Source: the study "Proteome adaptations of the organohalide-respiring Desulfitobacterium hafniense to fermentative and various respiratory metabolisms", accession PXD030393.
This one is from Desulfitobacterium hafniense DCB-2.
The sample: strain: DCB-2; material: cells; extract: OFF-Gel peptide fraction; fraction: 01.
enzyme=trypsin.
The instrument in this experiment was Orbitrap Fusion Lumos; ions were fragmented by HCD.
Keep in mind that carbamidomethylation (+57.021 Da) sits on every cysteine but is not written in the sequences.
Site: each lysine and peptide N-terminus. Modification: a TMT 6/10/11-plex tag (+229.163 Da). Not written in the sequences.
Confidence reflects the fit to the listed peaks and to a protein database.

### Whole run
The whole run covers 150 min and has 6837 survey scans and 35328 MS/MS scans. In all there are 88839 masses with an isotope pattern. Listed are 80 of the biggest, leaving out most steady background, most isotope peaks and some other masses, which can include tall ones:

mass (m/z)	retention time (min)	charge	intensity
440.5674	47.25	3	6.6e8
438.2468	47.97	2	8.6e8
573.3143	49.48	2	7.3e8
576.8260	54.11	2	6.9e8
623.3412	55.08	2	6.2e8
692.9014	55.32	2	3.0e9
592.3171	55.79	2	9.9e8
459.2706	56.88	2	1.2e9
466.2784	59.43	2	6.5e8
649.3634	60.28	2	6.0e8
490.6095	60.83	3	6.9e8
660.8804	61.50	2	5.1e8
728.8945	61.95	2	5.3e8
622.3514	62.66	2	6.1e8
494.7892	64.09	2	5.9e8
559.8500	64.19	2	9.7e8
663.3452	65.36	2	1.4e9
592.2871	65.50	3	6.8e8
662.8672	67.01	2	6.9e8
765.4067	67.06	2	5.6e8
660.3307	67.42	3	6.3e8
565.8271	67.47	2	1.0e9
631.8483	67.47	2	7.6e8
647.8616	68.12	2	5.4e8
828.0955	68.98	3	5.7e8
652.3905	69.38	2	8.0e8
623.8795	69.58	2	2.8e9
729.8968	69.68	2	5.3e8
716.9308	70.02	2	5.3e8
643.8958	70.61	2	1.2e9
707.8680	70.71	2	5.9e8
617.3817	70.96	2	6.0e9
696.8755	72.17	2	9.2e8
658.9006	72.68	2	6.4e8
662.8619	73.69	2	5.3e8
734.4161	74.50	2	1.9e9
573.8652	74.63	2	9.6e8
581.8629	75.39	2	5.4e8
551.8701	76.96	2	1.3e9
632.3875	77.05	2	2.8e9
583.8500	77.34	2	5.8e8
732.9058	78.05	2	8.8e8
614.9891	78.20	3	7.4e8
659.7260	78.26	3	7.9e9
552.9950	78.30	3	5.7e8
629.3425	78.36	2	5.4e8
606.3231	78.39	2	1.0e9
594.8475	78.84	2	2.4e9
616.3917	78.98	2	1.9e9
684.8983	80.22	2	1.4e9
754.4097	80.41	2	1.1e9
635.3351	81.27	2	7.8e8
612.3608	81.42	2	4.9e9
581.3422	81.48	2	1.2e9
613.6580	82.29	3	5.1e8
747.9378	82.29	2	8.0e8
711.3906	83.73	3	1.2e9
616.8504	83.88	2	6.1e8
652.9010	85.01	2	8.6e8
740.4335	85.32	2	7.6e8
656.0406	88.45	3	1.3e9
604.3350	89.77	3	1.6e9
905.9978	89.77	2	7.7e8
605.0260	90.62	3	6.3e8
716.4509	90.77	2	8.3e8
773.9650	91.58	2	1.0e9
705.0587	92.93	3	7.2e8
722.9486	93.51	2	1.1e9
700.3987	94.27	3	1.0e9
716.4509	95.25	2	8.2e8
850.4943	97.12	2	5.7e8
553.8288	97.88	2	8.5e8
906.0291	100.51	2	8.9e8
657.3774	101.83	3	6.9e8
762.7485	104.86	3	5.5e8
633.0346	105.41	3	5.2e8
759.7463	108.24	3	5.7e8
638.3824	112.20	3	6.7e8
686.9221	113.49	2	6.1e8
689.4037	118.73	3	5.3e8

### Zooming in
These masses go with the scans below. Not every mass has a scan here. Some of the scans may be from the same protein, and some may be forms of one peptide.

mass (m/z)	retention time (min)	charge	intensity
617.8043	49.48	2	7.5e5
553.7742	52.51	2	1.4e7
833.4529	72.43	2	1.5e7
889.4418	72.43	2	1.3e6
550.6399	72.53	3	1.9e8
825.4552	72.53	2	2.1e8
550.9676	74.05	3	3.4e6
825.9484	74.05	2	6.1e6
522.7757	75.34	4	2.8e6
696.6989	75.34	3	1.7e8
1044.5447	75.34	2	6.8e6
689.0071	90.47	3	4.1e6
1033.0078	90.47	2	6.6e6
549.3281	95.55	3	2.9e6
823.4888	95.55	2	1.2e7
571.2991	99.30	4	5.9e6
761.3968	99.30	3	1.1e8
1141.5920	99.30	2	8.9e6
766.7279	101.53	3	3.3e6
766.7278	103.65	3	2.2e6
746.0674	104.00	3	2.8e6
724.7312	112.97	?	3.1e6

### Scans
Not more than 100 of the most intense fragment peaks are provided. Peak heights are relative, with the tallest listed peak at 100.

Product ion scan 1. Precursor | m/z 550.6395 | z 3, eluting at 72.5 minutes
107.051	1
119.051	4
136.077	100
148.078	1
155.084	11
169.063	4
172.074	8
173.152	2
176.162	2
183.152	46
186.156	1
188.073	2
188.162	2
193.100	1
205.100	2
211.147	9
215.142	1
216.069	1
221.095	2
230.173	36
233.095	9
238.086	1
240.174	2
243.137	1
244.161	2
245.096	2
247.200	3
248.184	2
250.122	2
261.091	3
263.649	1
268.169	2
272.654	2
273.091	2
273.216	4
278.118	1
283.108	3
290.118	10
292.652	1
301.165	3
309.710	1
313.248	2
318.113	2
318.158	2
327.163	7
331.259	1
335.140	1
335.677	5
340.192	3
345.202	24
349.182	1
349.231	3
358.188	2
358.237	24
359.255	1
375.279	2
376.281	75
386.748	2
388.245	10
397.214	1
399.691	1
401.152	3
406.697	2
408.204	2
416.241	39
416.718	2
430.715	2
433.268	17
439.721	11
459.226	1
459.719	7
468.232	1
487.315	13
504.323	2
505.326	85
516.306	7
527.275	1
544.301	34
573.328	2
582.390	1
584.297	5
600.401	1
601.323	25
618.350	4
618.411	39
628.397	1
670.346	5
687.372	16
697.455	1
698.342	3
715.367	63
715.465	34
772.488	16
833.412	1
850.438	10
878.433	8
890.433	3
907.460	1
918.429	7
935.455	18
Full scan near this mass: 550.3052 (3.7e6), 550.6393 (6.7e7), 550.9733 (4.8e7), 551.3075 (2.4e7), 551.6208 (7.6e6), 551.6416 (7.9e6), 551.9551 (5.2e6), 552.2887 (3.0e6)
Labelled peaks: 376.28 = y1 +K, 505.33 = y2 +E, 618.41 = y3 +L, 309.71 = y3^2, 715.47 = y4 +P, 358.24 = y4^2, 772.49 = y5 +G, 386.75 = y5^2, 345.20 = b1 +D, 416.24 = b2 +A, 544.30 = b3 +Q, 601.32 = b4 +G, 715.37 = b5 +N, 878.43 = b6 +Y, 935.46 = b7 +G, 359.26 = y1-NH3, 487.32 = y2-H2O, 244.16 = y2-H2O^2, 600.40 = y3-H2O, 697.46 = y4-H2O, 349.23 = y4-H2O^2, 527.28 = b3-NH3, 584.30 = b4-NH3, 698.34 = b5-NH3, 918.43 = b7-NH3, 388.25 = a2, 516.31 = a3, 573.33 = a4, 687.37 = a5, 850.44 = a6, 907.46 = a7, 155.08 = int. GP, 172.07 = int. GN, 183.15 = int. PL-CO, 193.10 = int. YG-CO, 211.15 = int. PL, 215.14 = int. LE-CO, 221.10 = int. YG, 243.14 = int. LE, 250.12 = int. NY-CO, 268.17 = int. GPL, 278.12 = int. NY, 335.14 = int. GNY, 340.19 = int. PLE, 397.21 = int. GPLE, 136.08 = Y immonium, 230.17 = cleaved tag
Sequence: DAQGNYGPLEK
How sure: 99%
Other contenders: none in contention
From: Hydrogen:quinone oxidoreductase (Dhaf_2742, B8FWF6)

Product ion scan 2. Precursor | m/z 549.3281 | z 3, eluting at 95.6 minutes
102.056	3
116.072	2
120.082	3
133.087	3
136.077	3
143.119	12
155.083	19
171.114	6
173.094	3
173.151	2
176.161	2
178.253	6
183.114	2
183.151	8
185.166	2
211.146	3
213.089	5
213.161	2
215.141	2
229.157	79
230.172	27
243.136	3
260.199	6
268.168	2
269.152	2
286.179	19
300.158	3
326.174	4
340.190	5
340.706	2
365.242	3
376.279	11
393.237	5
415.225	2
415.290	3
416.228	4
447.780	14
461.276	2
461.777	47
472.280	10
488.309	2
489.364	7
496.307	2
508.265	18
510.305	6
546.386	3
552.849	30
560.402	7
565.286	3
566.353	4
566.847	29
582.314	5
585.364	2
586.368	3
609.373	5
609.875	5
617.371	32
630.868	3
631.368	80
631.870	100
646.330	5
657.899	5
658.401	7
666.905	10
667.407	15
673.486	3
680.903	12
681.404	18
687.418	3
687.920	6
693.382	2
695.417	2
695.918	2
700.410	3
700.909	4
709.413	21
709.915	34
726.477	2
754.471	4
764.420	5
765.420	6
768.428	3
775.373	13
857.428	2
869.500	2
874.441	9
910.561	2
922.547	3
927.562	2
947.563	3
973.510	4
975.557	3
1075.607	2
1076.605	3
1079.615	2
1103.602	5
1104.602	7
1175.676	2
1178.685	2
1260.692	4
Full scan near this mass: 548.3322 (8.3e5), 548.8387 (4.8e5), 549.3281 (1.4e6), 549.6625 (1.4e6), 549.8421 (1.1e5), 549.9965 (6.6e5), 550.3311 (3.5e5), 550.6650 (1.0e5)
Labelled peaks: 229.16 = y2 +PL, 286.18 = y3 +G, 393.24 = b1 +Y, 508.27 = b2 +D, 565.29 = b3 +G, 922.55 = b4 +K, 461.78 = b4^2, 510.31 = b5^2 +P, 566.85 = b6^2 +I, 631.37 = b7^2 +E, 680.90 = b8^2 +V, 709.41 = b9^2 +G, 211.15 = y2-H2O, 268.17 = y3-H2O, 700.41 = b9-H2O^2, 365.24 = a1, 340.19 = int. PIE, 102.06 = E immonium, 136.08 = Y immonium, 230.17 = cleaved tag, 631.87 = b7^2 M+1, 681.40 = b8^2 M+1, 700.91 = b9-H2O^2 M+1, 709.92 = b9^2 M+1
Sequence: YDGKPIEVGPL
How sure: 99%
Other contenders: none in contention
From: Hydrogen:quinone oxidoreductase (Dhaf_2742, B8FWF6)

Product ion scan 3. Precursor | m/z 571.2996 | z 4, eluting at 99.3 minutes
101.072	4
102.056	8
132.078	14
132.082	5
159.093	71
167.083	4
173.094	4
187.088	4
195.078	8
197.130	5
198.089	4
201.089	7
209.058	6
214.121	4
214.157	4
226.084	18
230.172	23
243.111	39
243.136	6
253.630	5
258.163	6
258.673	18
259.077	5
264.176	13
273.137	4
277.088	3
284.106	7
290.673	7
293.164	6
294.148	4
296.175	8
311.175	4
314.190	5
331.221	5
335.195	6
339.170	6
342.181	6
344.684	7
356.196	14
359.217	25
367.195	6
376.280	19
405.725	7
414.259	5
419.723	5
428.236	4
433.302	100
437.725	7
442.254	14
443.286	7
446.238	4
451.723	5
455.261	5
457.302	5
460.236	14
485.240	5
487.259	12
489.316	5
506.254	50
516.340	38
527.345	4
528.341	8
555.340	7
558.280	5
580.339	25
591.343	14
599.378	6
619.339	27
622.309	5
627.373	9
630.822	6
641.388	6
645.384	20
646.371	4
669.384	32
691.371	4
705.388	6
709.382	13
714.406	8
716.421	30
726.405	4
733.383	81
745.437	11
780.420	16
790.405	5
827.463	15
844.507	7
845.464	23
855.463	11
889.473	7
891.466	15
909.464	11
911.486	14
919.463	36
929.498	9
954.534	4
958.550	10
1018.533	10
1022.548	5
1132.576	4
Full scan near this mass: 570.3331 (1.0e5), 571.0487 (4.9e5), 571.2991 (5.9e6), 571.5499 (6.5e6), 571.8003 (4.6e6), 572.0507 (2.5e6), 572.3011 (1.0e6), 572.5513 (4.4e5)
Labelled peaks: 376.28 = y1 +K, 433.30 = y2 +G, 580.34 = y3 +M[Oxidation], 290.67 = y3^2, 709.38 = y4 +E, 780.42 = y5 +A, 909.46 = y6 +E, 1022.55 = y7 +L, 359.22 = b1 +E, 506.25 = b2 +M[Oxidation], 619.34 = b3 +I, 733.38 = b4 +N, 919.46 = b5 +W, 1018.53 = b6 +V, 1132.58 = b7 +N, 516.34 = y3-CH4SO, 258.67 = y3-CH4SO^2, 645.38 = y4-CH4SO, 691.37 = y4-H2O, 716.42 = y5-CH4SO, 845.46 = y6-CH4SO, 958.55 = y7-CH4SO, 442.25 = b2-CH4SO, 555.34 = b3-CH4SO, 669.38 = b4-CH4SO, 855.46 = b5-CH4SO, 954.53 = b6-CH4SO, 331.22 = a1, 591.34 = a3, 705.39 = a4, 891.47 = a5, 173.09 = int. EA-CO, 201.09 = int. EA, 214.12 = int. VN, 243.11 = int. NQ, 243.14 = int. LE, 259.08 = int. EM[Oxidation]-H2O, 277.09 = int. EM[Oxidation], 342.18 = int. VNQ, 356.20 = int. NQL, 485.24 = int. NQLE, 101.07 = Q immonium, 102.06 = E immonium, 159.09 = W immonium, 230.17 = cleaved tag
Sequence: EM[Oxidation]INWVNQLEAEM[Oxidation]GK
How sure: 99%
Other contenders: none in contention
From: Hydrogen:quinone oxidoreductase (Dhaf_2742, B8FWF6)

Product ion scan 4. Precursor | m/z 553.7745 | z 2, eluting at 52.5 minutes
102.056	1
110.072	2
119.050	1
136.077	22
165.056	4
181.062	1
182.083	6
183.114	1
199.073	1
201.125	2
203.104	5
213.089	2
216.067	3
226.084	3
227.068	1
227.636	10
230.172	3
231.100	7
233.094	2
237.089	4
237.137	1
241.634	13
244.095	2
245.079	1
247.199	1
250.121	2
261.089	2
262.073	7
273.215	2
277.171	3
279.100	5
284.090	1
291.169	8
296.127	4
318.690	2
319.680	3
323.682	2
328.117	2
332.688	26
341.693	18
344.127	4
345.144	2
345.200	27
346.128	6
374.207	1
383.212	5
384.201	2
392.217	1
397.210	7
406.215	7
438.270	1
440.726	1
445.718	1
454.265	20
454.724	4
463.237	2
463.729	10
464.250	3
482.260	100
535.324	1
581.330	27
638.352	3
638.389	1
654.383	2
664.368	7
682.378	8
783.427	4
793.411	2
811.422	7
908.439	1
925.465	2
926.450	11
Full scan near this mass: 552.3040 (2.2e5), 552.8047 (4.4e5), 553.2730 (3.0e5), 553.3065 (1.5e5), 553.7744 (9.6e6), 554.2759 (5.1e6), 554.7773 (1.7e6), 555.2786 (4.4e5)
Labelled peaks: 182.08 = y1 +Y, 296.13 = y2 +N, 345.20 = b1 +D, 482.26 = b2 +H, 581.33 = b3 +V, 682.38 = b4 +T, 341.69 = b4^2, 811.42 = b5 +E, 406.22 = b5^2, 925.47 = b6 +N, 463.24 = b6^2, 279.10 = y2-NH3, 464.25 = b2-H2O, 664.37 = b4-H2O, 332.69 = b4-H2O^2, 793.41 = b5-H2O, 397.21 = b5-H2O^2, 908.44 = b6-NH3, 454.72 = b6-NH3^2, 454.27 = a2, 654.38 = a4, 783.43 = a5, 183.11 = int. VT-H2O, 201.13 = int. VT, 203.10 = int. TE-CO, 213.09 = int. TE-H2O, 226.08 = int. EN-H2O, 231.10 = int. TE, 237.14 = int. HV, 244.10 = int. EN, 345.14 = int. TEN, 102.06 = E immonium, 110.07 = H immonium, 136.08 = Y immonium, 230.17 = cleaved tag
Sequence: DHVTENY
How sure: 98%
Other contenders: none in contention
From: Hydrogen:quinone oxidoreductase (Dhaf_2742, B8FWF6)

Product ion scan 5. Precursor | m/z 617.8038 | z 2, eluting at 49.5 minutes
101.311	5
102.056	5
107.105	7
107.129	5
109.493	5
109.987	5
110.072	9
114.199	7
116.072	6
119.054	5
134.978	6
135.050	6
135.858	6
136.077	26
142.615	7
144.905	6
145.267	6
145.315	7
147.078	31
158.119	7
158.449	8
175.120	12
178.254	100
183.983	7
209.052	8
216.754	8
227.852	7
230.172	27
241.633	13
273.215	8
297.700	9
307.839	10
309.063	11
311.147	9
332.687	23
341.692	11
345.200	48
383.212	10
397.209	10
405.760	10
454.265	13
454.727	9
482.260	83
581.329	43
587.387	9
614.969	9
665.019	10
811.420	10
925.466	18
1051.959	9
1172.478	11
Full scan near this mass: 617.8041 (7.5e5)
Compared with scan 4, the neutral mass is about 128.06 Da heavier. Recurring here: that scan's b1, b2, b3, b4^2, b5 and b6.
Labelled peaks: 147.08 = y1 +Q, 345.20 = b1 +D, 482.26 = b2 +H, 581.33 = b3 +V, 341.69 = b4^2 +T, 811.42 = b5 +E, 925.47 = b6 +N, 332.69 = b4-H2O^2, 397.21 = b5-H2O^2, 454.73 = b6-NH3^2, 454.27 = a2, 102.06 = E immonium, 110.07 = H immonium, 136.08 = Y immonium, 230.17 = cleaved tag
Sequence: DHVTENYQ
How sure: 99%
Other contenders: none in contention
From: Hydrogen:quinone oxidoreductase (Dhaf_2742, B8FWF6)

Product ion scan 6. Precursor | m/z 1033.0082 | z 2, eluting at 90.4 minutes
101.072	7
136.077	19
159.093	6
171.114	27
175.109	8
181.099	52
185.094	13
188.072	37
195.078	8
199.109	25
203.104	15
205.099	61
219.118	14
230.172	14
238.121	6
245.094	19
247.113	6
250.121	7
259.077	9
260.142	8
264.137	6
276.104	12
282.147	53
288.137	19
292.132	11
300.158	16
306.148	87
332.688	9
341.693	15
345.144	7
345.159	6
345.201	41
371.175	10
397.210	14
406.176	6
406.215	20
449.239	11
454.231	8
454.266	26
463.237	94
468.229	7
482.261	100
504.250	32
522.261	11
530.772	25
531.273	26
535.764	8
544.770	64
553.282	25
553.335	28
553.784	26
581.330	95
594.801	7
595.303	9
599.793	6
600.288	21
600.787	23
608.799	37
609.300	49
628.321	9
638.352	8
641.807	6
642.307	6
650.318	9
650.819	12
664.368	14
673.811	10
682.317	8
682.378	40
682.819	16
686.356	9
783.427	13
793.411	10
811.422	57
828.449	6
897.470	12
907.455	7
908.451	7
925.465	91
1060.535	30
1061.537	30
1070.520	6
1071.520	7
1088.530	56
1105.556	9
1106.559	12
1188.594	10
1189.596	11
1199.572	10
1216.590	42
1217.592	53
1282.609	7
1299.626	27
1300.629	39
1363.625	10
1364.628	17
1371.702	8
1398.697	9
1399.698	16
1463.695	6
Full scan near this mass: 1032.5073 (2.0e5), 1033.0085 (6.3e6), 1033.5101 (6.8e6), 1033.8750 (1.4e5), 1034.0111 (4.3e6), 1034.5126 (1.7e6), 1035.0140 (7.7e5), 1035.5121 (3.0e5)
Compared with scan 5, the neutral mass is about 830.41 Da heavier. Shared peaks include scan 5's b1, b2, b3, b5 and b6.
Labelled peaks: 205.10 = y1 +W, 306.15 = y2 +T, 504.25 = y4 +PT, 345.20 = b1 +D, 482.26 = b2 +H, 581.33 = b3 +V, 682.38 = b4 +T, 811.42 = b5 +E, 925.47 = b6 +N, 1088.53 = b7 +Y, 544.77 = b7^2, 1216.59 = b8 +Q, 608.80 = b8^2, 1363.63 = b9 +M[Oxidation], 682.32 = b9^2, 288.14 = y2-H2O, 664.37 = b4-H2O, 793.41 = b5-H2O, 907.46 = b6-H2O, 1070.52 = b7-H2O, 535.76 = b7-H2O^2, 1199.57 = b8-NH3, 599.79 = b8-H2O^2, 600.29 = b8-NH3^2, 1299.63 = b9-CH4SO, 673.81 = b9-NH3^2, 1398.70 = b10-CH4SO, 454.27 = a2, 553.34 = a3, 783.43 = a5, 897.47 = a6, 1060.54 = a7, 1188.59 = a8, 171.11 = int. PT-CO, 175.11 = int. TT-CO, 181.10 = int. PT-H2O, 185.09 = int. TT-H2O, 199.11 = int. PT, 203.10 = int. TT, 219.12 = int. M[Oxidation]V-CO, 247.11 = int. M[Oxidation]V, 264.14 = int. YQ-CO, 276.10 = int. QM[Oxidation], 282.15 = int. PTT-H2O, 292.13 = int. YQ, 300.16 = int. PTT, 345.14 = int. TEN, 406.18 = int. NYQ, 101.07 = Q immonium, 136.08 = Y immonium, 159.09 = W immonium, 230.17 = cleaved tag, 600.79 = b8-NH3^2 M+1, 609.30 = b8^2 M+1, 908.45 = b6-H2O M+1, 1061.54 = a7 M+1, 1071.52 = b7-H2O M+1, 1189.60 = a8 M+1, 1217.59 = b8 M+1, 1300.63 = b9-CH4SO M+1
Sequence: DHVTENYQM[Oxidation]VVPTTW
How sure: 99%
Other contenders: none in contention
From: Hydrogen:quinone oxidoreductase (Dhaf_2742, B8FWF6)

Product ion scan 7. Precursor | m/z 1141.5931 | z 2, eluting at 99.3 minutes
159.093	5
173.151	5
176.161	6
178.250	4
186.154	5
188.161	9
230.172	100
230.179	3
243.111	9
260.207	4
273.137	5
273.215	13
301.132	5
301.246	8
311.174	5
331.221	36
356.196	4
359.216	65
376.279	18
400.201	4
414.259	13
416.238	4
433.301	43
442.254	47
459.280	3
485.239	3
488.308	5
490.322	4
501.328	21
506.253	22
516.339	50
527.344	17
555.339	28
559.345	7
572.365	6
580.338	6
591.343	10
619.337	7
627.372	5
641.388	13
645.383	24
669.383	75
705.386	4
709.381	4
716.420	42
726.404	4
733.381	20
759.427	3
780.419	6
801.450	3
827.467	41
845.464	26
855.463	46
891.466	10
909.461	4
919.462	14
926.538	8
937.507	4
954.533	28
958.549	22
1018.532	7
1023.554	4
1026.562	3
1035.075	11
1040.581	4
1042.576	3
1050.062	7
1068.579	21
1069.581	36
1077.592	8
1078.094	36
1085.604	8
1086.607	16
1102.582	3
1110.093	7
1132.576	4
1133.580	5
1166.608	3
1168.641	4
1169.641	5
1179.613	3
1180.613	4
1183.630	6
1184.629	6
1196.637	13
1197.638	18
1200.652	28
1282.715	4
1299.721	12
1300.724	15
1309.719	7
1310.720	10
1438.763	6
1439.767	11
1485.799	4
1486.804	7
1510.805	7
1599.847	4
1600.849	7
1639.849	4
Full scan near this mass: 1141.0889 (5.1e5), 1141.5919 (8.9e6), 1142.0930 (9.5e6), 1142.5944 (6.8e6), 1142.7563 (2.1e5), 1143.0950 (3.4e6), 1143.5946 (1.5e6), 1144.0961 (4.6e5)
Same neutral mass as scan 3, in a different charge state and at about the same time. Recurring here: that scan's b6, b7, y1, y2, y3, y4, y5 and y6.
Labelled peaks: 376.28 = y1 +K, 433.30 = y2 +G, 580.34 = y3 +M[Oxidation], 709.38 = y4 +E, 780.42 = y5 +A, 909.46 = y6 +E, 359.22 = b1 +E, 506.25 = b2 +M[Oxidation], 619.34 = b3 +I, 733.38 = b4 +N, 919.46 = b5 +W, 1018.53 = b6 +V, 1132.58 = b7 +N, 516.34 = y3-CH4SO, 645.38 = y4-CH4SO, 716.42 = y5-CH4SO, 845.46 = y6-CH4SO, 958.55 = y7-CH4SO, 1086.61 = y8-CH4SO, 1133.58 = y8-NH3, 1200.65 = y9-CH4SO, 1299.72 = y10-CH4SO, 1485.80 = y11-CH4SO, 1599.85 = y12-CH4SO, 442.25 = b2-CH4SO, 555.34 = b3-CH4SO, 669.38 = b4-CH4SO, 855.46 = b5-CH4SO, 954.53 = b6-CH4SO, 1068.58 = b7-CH4SO, 1196.64 = b8-CH4SO, 1309.72 = b9-CH4SO, 1438.76 = b10-CH4SO, 331.22 = a1, 591.34 = a3, 705.39 = a4, 891.47 = a5, 159.09 = W immonium, 230.17 = cleaved tag, 1197.64 = b8-CH4SO M+1, 1300.72 = y10-CH4SO M+1, 1310.72 = b9-CH4SO M+1, 1600.85 = y12-CH4SO M+1
Sequence: EM[Oxidation]INWVNQLEAEM[Oxidation]GK
How sure: 99%
Other contenders: none in contention
From: Hydrogen:quinone oxidoreductase (Dhaf_2742, B8FWF6)

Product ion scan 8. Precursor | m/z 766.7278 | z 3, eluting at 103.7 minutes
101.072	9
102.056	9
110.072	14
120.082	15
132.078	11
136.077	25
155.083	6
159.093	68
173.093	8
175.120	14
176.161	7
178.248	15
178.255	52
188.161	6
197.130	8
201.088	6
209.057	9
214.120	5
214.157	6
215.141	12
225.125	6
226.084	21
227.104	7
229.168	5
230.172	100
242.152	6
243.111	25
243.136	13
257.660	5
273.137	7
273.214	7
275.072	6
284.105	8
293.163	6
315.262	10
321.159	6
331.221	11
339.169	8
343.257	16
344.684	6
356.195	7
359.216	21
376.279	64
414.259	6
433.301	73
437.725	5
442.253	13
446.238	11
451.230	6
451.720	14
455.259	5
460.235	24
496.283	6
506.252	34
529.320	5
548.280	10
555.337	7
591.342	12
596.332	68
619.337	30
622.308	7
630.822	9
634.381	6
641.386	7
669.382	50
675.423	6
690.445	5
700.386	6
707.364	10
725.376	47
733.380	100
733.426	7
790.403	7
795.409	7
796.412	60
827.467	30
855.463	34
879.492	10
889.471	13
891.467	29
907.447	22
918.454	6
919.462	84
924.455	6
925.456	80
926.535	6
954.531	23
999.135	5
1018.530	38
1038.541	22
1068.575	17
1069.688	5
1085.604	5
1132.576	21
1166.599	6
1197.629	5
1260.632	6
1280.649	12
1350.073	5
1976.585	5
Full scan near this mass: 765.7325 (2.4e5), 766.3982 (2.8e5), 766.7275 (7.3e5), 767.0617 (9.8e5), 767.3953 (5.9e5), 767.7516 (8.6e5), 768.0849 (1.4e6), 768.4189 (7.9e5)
Compared with scan 7, this peptide measures about 15.99 Da heavier. The peaks in common include that scan's b2, b3, b4, b5, b6, b7, y1 and y2. Moved by the same mass: scan 7's y3 to 596.33, y4 to 725.38, y5 to 796.41, y6 to 925.46.
Labelled peaks: 376.28 = y1 +K, 433.30 = y2 +G, 596.33 = y3 +M[Dioxidation], 725.38 = y4 +E, 796.41 = y5 +A, 925.46 = y6 +E, 1038.54 = y7 +L, 1166.60 = y8 +Q, 1280.65 = y9 +N, 359.22 = b1 +E, 506.25 = b2 +M[Oxidation], 619.34 = b3 +I, 733.38 = b4 +N, 919.46 = b5 +W, 1018.53 = b6 +V, 1132.58 = b7 +N, 1260.63 = b8 +Q, 707.36 = y4-H2O, 907.45 = y6-H2O, 442.25 = b2-CH4SO, 555.34 = b3-CH4SO, 669.38 = b4-CH4SO, 855.46 = b5-CH4SO, 954.53 = b6-CH4SO, 1068.58 = b7-CH4SO, 331.22 = a1, 591.34 = a3, 891.47 = a5, 173.09 = int. EA-CO, 201.09 = int. EA, 214.12 = int. VN, 214.16 = int. QL-CO, 215.14 = int. LE-CO, 225.13 = int. LE-H2O, 242.15 = int. QL, 243.11 = int. NQ, 243.14 = int. LE, 356.20 = int. NQL, 101.07 = Q immonium, 102.06 = E immonium, 159.09 = W immonium, 230.17 = cleaved tag
Sequence: EM[Oxidation]INWVNQLEAEM[Dioxidation]GK
How sure: 90%
Other contenders: none in contention
From: Hydrogen:quinone oxidoreductase (Dhaf_2742, B8FWF6)

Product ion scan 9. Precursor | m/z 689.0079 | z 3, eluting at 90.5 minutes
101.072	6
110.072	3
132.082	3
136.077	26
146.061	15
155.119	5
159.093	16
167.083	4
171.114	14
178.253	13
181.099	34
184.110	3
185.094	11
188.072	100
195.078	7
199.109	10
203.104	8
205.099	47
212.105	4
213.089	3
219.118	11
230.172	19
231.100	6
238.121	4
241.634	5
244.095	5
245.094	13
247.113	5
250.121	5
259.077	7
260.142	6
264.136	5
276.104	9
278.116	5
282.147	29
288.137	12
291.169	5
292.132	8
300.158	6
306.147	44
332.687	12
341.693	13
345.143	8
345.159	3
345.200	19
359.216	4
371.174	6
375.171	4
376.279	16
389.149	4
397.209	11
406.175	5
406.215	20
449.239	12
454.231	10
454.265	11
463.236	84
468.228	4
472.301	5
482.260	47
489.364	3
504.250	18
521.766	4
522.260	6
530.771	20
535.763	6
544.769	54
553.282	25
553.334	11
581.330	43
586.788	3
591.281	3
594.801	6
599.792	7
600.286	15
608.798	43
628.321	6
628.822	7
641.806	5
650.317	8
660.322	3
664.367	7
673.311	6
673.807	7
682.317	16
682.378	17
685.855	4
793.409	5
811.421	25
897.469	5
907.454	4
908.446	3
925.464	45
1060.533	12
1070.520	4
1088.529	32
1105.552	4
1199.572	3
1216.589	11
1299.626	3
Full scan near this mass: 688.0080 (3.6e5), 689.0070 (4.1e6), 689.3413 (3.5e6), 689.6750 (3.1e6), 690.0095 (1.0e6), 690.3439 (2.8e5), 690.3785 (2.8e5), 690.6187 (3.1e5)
The same neutral mass as scan 6, in a different charge state and at about the same time. The peaks in common include scan 6's b7, b7^2, b8, b8^2, b9^2, y1, y2 and y4.
Labelled peaks: 205.10 = y1 +W, 306.15 = y2 +T, 504.25 = y4 +PT, 345.20 = b1 +D, 482.26 = b2 +H, 241.63 = b2^2, 581.33 = b3 +V, 291.17 = b3^2, 682.38 = b4 +T, 341.69 = b4^2, 811.42 = b5 +E, 406.22 = b5^2, 925.46 = b6 +N, 463.24 = b6^2, 1088.53 = b7 +Y, 544.77 = b7^2, 1216.59 = b8 +Q, 608.80 = b8^2, 682.32 = b9^2 +M[Oxidation], 288.14 = y2-H2O, 664.37 = b4-H2O, 332.69 = b4-H2O^2, 793.41 = b5-H2O, 397.21 = b5-H2O^2, 907.45 = b6-H2O, 908.45 = b6-NH3, 454.23 = b6-H2O^2, 1070.52 = b7-H2O, 535.76 = b7-H2O^2, 1199.57 = b8-NH3, 599.79 = b8-H2O^2, 600.29 = b8-NH3^2, 1299.63 = b9-CH4SO, 673.31 = b9-H2O^2, 673.81 = b9-NH3^2, 454.27 = a2, 553.33 = a3, 897.47 = a6, 1060.53 = a7, 171.11 = int. PT-CO, 181.10 = int. PT-H2O, 185.09 = int. TT-H2O, 199.11 = int. PT, 203.10 = int. TT, 213.09 = int. TE-H2O, 219.12 = int. M[Oxidation]V-CO, 231.10 = int. TE, 244.10 = int. EN, 247.11 = int. M[Oxidation]V, 250.12 = int. NY-CO, 264.14 = int. YQ-CO, 276.10 = int. QM[Oxidation], 278.12 = int. NY, 282.15 = int. PTT-H2O, 292.13 = int. YQ, 300.16 = int. PTT, 345.14 = int. TEN, 375.17 = int. QM[Oxidation]V, 406.18 = int. NYQ, 101.07 = Q immonium, 110.07 = H immonium, 136.08 = Y immonium, 159.09 = W immonium, 230.17 = cleaved tag
Sequence: DHVTENYQM[Oxidation]VVPTTW
How sure: 99%
Other contenders: none in contention
From: Hydrogen:quinone oxidoreductase (Dhaf_2742, B8FWF6)

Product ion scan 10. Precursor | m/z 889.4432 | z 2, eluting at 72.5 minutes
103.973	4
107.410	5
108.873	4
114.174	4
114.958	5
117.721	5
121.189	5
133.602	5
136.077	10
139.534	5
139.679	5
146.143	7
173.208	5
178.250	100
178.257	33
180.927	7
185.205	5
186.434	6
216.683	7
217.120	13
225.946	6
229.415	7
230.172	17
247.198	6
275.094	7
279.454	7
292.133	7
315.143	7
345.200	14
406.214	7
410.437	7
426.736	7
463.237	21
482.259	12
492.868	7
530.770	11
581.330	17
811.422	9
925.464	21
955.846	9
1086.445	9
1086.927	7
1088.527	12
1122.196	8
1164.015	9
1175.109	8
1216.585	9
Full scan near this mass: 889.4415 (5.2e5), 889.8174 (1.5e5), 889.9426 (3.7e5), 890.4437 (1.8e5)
Against scan 6, this peptide measures about 287.13 Da lighter. Shared peaks include scan 6's b1, b2, b3, b5, b6, b7 and b8. Shifted by that mass: scan 6's y4 to 217.12 (y2 here).
Labelled peaks: 217.12 = y2 +PT, 345.20 = b1 +D, 482.26 = b2 +H, 581.33 = b3 +V, 811.42 = b5 +TE, 925.46 = b6 +N, 463.24 = b6^2, 1088.53 = b7 +Y, 1216.59 = b8 +Q, 136.08 = Y immonium, 230.17 = cleaved tag
Sequence: DHVTENYQM[Oxidation]VVPT
How sure: 99%
Other contenders: none in contention
From: Hydrogen:quinone oxidoreductase (Dhaf_2742, B8FWF6)

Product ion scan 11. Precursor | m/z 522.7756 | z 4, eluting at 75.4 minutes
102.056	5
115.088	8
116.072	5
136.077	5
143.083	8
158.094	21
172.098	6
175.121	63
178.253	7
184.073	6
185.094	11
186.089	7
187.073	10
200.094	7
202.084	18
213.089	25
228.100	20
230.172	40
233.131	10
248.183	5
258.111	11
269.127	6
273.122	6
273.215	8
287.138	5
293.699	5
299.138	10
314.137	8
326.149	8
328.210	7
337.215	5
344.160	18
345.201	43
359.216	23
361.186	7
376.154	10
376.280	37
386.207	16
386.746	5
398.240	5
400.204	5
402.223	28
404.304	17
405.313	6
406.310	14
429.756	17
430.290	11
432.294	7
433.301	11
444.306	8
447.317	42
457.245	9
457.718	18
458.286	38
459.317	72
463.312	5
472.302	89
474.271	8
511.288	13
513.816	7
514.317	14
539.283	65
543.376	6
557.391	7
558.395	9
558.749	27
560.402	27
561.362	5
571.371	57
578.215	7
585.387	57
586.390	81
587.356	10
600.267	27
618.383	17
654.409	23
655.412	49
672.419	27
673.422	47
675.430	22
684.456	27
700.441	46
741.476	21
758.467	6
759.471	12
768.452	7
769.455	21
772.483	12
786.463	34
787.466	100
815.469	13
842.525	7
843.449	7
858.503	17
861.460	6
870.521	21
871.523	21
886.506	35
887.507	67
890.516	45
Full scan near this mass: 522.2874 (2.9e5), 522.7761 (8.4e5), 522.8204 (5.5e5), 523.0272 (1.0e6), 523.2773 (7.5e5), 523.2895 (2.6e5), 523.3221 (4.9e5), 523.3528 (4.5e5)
Labelled peaks: 376.28 = y1 +K, 447.32 = y2 +A, 560.40 = y3 +L, 675.43 = y4 +D, 772.48 = y5 +P, 386.75 = y5^2, 402.22 = b2 +GD, 539.28 = b3 +H, 400.20 = b5^2 +PY, 457.72 = b6^2 +D, 558.75 = b8^2 +SD, 430.29 = y2-NH3, 543.38 = y3-NH3, 600.27 = b9-H2O^2, 511.29 = a3, 136.08 = Y immonium, 230.17 = cleaved tag
Sequence: GDHPYDSDTVPDLAK
How sure: 99%
Other contenders: none in contention
From: Hydrogen:quinone oxidoreductase (Dhaf_2742, B8FWF6)

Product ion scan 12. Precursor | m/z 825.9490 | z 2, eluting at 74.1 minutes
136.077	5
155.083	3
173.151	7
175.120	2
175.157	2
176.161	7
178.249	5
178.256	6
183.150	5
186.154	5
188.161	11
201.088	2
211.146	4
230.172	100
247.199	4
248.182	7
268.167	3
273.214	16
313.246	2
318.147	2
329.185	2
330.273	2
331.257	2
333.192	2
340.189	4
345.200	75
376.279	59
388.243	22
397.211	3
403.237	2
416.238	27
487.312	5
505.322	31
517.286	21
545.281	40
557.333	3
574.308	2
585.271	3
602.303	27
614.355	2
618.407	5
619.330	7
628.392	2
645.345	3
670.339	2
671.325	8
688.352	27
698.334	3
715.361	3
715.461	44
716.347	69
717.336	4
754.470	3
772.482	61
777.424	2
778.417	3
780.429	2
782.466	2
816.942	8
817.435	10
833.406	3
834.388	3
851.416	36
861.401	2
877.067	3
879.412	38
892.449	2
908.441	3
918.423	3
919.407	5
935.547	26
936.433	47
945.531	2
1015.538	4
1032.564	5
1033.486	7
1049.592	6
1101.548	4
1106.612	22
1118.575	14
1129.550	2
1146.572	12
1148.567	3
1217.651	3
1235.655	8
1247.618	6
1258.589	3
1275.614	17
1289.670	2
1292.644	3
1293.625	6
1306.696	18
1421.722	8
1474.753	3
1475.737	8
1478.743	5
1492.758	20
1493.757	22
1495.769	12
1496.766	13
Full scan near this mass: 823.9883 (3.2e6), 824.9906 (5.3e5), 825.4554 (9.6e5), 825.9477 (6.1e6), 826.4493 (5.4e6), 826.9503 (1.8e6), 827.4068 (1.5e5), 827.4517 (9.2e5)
Relative to scan 1, the neutral mass is about 0.99 Da heavier. Recurring here: that scan's b1, b2, y1, y2, y3, y4 and y5. Shifted by that mass: that scan's b3 to 545.28, b4 to 602.30, b5 to 716.35, b6 to 879.41, b7 to 936.43.
Labelled peaks: 376.28 = y1 +K, 505.32 = y2 +E, 618.41 = y3 +L, 715.46 = y4 +P, 772.48 = y5 +G, 935.55 = y6 +Y, 1049.59 = y7 +N, 1106.61 = y8 +G, 1235.66 = y9 +Q[Deamidated], 1306.70 = y10 +A, 345.20 = b1 +D, 416.24 = b2 +A, 545.28 = b3 +Q[Deamidated], 602.30 = b4 +G, 716.35 = b5 +N, 879.41 = b6 +Y, 936.43 = b7 +G, 1033.49 = b8 +P, 1146.57 = b9 +L, 1275.61 = b10 +E, 487.31 = y2-H2O, 754.47 = y5-H2O, 1032.56 = y7-NH3, 1217.65 = y9-H2O, 1289.67 = y10-NH3, 585.27 = b4-NH3, 698.33 = b5-H2O, 861.40 = b6-H2O, 918.42 = b7-H2O, 919.41 = b7-NH3, 1129.55 = b9-NH3, 1258.59 = b10-NH3, 388.24 = a2, 517.29 = a3, 574.31 = a4, 688.35 = a5, 851.42 = a6, 908.44 = a7, 1118.58 = a9, 1247.62 = a10, 816.94 = parent-H2O^2, 817.44 = parent-NH3^2, 155.08 = int. GP, 183.15 = int. PL-CO, 201.09 = int. AQ[Deamidated], 211.15 = int. PL, 268.17 = int. GPL, 318.15 = int. YGP, 340.19 = int. PLE, 397.21 = int. GPLE, 136.08 = Y immonium, 230.17 = cleaved tag
Sequence: DAQ[Deamidated]GNYGPLEK
How sure: 99%
Other contenders: none in contention
From: Hydrogen:quinone oxidoreductase (Dhaf_2742, B8FWF6)

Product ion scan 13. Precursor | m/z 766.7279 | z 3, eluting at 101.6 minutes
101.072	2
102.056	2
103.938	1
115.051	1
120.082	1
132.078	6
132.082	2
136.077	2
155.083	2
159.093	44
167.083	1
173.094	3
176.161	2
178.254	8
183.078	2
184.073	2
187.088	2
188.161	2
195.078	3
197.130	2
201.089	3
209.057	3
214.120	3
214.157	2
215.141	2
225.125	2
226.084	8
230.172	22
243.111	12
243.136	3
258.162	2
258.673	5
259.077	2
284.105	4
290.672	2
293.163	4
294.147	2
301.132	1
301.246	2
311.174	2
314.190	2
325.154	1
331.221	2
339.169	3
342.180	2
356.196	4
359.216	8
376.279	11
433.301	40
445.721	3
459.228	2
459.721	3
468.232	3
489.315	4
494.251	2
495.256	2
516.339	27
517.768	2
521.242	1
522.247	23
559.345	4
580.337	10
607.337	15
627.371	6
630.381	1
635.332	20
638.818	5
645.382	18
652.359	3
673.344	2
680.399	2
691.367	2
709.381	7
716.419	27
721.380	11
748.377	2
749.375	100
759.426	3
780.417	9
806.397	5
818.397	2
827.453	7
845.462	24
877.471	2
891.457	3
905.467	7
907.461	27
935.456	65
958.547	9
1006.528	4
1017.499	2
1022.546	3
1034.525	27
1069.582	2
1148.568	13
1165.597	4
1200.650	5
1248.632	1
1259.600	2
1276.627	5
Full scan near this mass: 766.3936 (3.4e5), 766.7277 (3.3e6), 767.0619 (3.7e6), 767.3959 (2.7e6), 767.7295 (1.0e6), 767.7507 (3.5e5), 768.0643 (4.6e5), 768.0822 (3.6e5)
The same precursor as scan 8, but 2 min earlier. A modification may sit on another residue here, which would move the fragments between the two sites. Shared peaks include that scan's b1, y1 and y2.
Labelled peaks: 376.28 = y1 +K, 433.30 = y2 +G, 580.34 = y3 +M[Oxidation], 290.67 = y3^2, 709.38 = y4 +E, 780.42 = y5 +A, 1022.55 = y7 +LE, 359.22 = b1 +E, 522.25 = b2 +M[Dioxidation], 635.33 = b3 +I, 749.38 = b4 +N, 935.46 = b5 +W, 1034.53 = b6 +V, 1148.57 = b7 +N, 1276.63 = b8 +Q, 516.34 = y3-CH4SO, 258.67 = y3-CH4SO^2, 645.38 = y4-CH4SO, 691.37 = y4-H2O, 716.42 = y5-CH4SO, 845.46 = y6-CH4SO, 891.46 = y6-H2O, 958.55 = y7-CH4SO, 1200.65 = y9-CH4SO, 1017.50 = b6-NH3, 1259.60 = b8-NH3, 331.22 = a1, 494.25 = a2, 607.34 = a3, 721.38 = a4, 907.46 = a5, 1006.53 = a6, 1248.63 = a8, 173.09 = int. EA-CO, 183.08 = int. EA-H2O, 201.09 = int. EA, 214.12 = int. VN, 215.14 = int. LE-CO, 225.13 = int. LE-H2O, 243.11 = int. NQ, 243.14 = int. LE, 301.13 = int. NW, 342.18 = int. VNQ, 356.20 = int. NQL, 101.07 = Q immonium, 102.06 = E immonium, 159.09 = W immonium, 230.17 = cleaved tag
Sequence: EM[Dioxidation]INWVNQLEAEM[Oxidation]GK
How sure: 90%
Other contenders: none in contention
From: Hydrogen:quinone oxidoreductase (Dhaf_2742, B8FWF6)

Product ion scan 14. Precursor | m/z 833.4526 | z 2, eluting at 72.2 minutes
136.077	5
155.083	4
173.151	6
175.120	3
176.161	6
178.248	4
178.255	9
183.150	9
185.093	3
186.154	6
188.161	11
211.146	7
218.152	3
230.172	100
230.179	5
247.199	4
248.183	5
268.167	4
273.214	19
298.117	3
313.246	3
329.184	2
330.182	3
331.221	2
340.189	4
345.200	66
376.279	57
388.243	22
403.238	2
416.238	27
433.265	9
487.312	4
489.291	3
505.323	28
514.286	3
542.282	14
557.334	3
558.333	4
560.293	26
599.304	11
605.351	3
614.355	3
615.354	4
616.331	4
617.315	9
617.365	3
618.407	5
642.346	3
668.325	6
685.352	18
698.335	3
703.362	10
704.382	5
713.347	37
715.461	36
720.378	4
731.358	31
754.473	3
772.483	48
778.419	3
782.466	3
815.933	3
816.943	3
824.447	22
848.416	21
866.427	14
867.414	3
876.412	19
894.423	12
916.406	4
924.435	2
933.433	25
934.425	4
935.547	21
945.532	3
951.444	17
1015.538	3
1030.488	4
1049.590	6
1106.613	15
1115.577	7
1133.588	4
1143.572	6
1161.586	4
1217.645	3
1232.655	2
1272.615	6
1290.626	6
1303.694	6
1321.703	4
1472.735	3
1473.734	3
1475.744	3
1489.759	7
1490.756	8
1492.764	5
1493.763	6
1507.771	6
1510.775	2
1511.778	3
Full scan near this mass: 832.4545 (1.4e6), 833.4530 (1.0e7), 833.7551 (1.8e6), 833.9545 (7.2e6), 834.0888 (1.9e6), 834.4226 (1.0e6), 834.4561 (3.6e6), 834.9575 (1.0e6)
Labelled peaks: none made
Sequence: unidentified

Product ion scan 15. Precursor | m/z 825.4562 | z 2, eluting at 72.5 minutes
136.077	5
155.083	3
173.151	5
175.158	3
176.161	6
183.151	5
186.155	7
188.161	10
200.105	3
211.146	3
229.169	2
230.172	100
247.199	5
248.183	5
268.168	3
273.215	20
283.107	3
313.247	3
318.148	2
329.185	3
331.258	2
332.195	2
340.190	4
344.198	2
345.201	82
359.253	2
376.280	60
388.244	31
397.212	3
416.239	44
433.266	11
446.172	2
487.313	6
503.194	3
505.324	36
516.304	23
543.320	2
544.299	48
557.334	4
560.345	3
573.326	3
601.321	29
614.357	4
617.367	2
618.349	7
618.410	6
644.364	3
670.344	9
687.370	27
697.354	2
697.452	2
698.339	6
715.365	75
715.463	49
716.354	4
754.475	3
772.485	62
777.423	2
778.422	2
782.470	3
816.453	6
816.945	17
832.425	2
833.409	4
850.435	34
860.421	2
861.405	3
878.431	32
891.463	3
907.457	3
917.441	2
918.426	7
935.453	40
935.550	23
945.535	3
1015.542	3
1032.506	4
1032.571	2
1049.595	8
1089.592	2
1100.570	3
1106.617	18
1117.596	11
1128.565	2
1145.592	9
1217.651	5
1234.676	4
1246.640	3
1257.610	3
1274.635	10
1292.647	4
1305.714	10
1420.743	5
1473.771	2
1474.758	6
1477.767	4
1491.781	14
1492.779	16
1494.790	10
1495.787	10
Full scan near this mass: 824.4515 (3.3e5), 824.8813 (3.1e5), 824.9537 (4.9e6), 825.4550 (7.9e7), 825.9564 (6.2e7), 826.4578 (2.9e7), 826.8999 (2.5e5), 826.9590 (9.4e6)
The same neutral mass as scan 1, in a different charge state and at about the same time. Recurring here: scan 1's b5, b6, b7, y1, y2, y3, y4 and y5.
Labelled peaks: 376.28 = y1 +K, 505.32 = y2 +E, 618.41 = y3 +L, 715.46 = y4 +P, 772.49 = y5 +G, 935.55 = y6 +Y, 1049.60 = y7 +N, 1106.62 = y8 +G, 1234.68 = y9 +Q, 1305.71 = y10 +A, 345.20 = b1 +D, 416.24 = b2 +A, 544.30 = b3 +Q, 601.32 = b4 +G, 715.37 = b5 +N, 878.43 = b6 +Y, 935.45 = b7 +G, 1032.51 = b8 +P, 1145.59 = b9 +L, 1274.64 = b10 +E, 359.25 = y1-NH3, 487.31 = y2-H2O, 697.45 = y4-H2O, 754.48 = y5-H2O, 1032.57 = y7-NH3, 1089.59 = y8-NH3, 1217.65 = y9-NH3, 697.35 = b5-H2O, 698.34 = b5-NH3, 860.42 = b6-H2O, 861.41 = b6-NH3, 917.44 = b7-H2O, 918.43 = b7-NH3, 1128.57 = b9-NH3, 1257.61 = b10-NH3, 388.24 = a2, 516.30 = a3, 573.33 = a4, 687.37 = a5, 850.44 = a6, 907.46 = a7, 1117.60 = a9, 1246.64 = a10, 816.45 = parent-H2O^2, 816.95 = parent-NH3^2, 155.08 = int. GP, 183.15 = int. PL-CO, 200.11 = int. AQ, 211.15 = int. PL, 268.17 = int. GPL, 318.15 = int. YGP, 340.19 = int. PLE, 397.21 = int. GPLE, 136.08 = Y immonium, 230.17 = cleaved tag
Sequence: DAQGNYGPLEK
How sure: 99%
Other contenders: none in contention
From: Hydrogen:quinone oxidoreductase (Dhaf_2742, B8FWF6)

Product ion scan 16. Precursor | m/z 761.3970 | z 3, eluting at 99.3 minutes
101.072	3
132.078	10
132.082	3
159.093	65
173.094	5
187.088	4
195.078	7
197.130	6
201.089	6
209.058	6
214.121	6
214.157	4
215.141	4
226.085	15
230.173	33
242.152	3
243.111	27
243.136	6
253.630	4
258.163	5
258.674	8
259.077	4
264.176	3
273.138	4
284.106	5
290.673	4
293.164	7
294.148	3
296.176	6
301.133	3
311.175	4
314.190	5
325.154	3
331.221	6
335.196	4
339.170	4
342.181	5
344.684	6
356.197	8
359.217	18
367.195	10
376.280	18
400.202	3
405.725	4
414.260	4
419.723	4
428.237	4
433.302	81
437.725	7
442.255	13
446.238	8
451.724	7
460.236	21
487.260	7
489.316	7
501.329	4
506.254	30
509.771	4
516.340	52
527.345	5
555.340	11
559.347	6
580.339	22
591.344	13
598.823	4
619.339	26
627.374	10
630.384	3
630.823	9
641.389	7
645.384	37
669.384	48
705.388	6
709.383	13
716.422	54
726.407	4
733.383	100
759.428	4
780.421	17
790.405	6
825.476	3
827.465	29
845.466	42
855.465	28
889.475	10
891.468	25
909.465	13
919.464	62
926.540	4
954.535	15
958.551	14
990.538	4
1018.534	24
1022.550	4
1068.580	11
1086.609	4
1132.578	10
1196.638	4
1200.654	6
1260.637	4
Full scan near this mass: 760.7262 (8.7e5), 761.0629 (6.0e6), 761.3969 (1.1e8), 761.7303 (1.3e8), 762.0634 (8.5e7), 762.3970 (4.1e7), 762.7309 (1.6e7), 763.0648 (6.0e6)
The same neutral mass as scan 3, at another charge and at about the same time. Recurring here: that scan's y1, y2, y3, y3^2, y4, y5, y6 and y7.
Labelled peaks: 376.28 = y1 +K, 433.30 = y2 +G, 580.34 = y3 +M[Oxidation], 290.67 = y3^2, 709.38 = y4 +E, 780.42 = y5 +A, 909.47 = y6 +E, 1022.55 = y7 +L, 359.22 = b1 +E, 506.25 = b2 +M[Oxidation], 619.34 = b3 +I, 733.38 = b4 +N, 919.46 = b5 +W, 1018.53 = b6 +V, 1132.58 = b7 +N, 1260.64 = b8 +Q, 516.34 = y3-CH4SO, 258.67 = y3-CH4SO^2, 645.38 = y4-CH4SO, 716.42 = y5-CH4SO, 845.47 = y6-CH4SO, 958.55 = y7-CH4SO, 1086.61 = y8-CH4SO, 1200.65 = y9-CH4SO, 442.26 = b2-CH4SO, 555.34 = b3-CH4SO, 669.38 = b4-CH4SO, 855.47 = b5-CH4SO, 954.54 = b6-CH4SO, 1068.58 = b7-CH4SO, 1196.64 = b8-CH4SO, 331.22 = a1, 591.34 = a3, 705.39 = a4, 891.47 = a5, 990.54 = a6, 342.18 = int. VNQ, 356.20 = int. NQL, 400.20 = int. NWV, 101.07 = Q immonium, 159.09 = W immonium, 230.17 = cleaved tag
Sequence: EM[Oxidation]INWVNQLEAEM[Oxidation]GK
How sure: 99%
Other contenders: none in contention
From: Hydrogen:quinone oxidoreductase (Dhaf_2742, B8FWF6)

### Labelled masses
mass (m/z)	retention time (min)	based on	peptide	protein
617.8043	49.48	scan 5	DHVTENYQ	Hydrogen:quinone oxidoreductase (B8FWF6)
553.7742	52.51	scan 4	DHVTENY	Hydrogen:quinone oxidoreductase (B8FWF6)
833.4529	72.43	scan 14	unknown	-
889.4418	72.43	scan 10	DHVTENYQM[Oxidation]VVPT	Hydrogen:quinone oxidoreductase (B8FWF6)
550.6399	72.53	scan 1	DAQGNYGPLEK	Hydrogen:quinone oxidoreductase (B8FWF6)
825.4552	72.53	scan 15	DAQGNYGPLEK	Hydrogen:quinone oxidoreductase (B8FWF6)
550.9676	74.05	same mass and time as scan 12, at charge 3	DAQ[Deamidated]GNYGPLEK	Hydrogen:quinone oxidoreductase (B8FWF6)
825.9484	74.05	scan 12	DAQ[Deamidated]GNYGPLEK	Hydrogen:quinone oxidoreductase (B8FWF6)
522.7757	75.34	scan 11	GDHPYDSDTVPDLAK	Hydrogen:quinone oxidoreductase (B8FWF6)
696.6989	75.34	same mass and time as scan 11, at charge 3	GDHPYDSDTVPDLAK	Hydrogen:quinone oxidoreductase (B8FWF6)
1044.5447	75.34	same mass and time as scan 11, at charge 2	GDHPYDSDTVPDLAK	Hydrogen:quinone oxidoreductase (B8FWF6)
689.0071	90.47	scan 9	DHVTENYQM[Oxidation]VVPTTW	Hydrogen:quinone oxidoreductase (B8FWF6)
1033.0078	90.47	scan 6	DHVTENYQM[Oxidation]VVPTTW	Hydrogen:quinone oxidoreductase (B8FWF6)
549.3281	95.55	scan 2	YDGKPIEVGPL	Hydrogen:quinone oxidoreductase (B8FWF6)
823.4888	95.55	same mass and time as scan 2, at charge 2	YDGKPIEVGPL	Hydrogen:quinone oxidoreductase (B8FWF6)
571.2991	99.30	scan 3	EM[Oxidation]INWVNQLEAEM[Oxidation]GK	Hydrogen:quinone oxidoreductase (B8FWF6)
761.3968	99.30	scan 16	EM[Oxidation]INWVNQLEAEM[Oxidation]GK	Hydrogen:quinone oxidoreductase (B8FWF6)
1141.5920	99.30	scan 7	EM[Oxidation]INWVNQLEAEM[Oxidation]GK	Hydrogen:quinone oxidoreductase (B8FWF6)
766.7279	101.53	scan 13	EM[Dioxidation]INWVNQLEAEM[Oxidation]GK	Hydrogen:quinone oxidoreductase (B8FWF6)
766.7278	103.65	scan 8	EM[Oxidation]INWVNQLEAEM[Dioxidation]GK	Hydrogen:quinone oxidoreductase (B8FWF6)
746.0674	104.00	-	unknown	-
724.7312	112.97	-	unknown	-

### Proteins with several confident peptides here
- Scans 1, 2, 3, 4, 5, 6, 7, 8, 9, 10, 11, 12, 13, 15 and 16: 8 peptides of Hydrogen:quinone oxidoreductase (Dhaf_2742, B8FWF6). These scans cover residues 313-327, 339-349, 390-404, 441-455 and 461-471 of its 518 residues.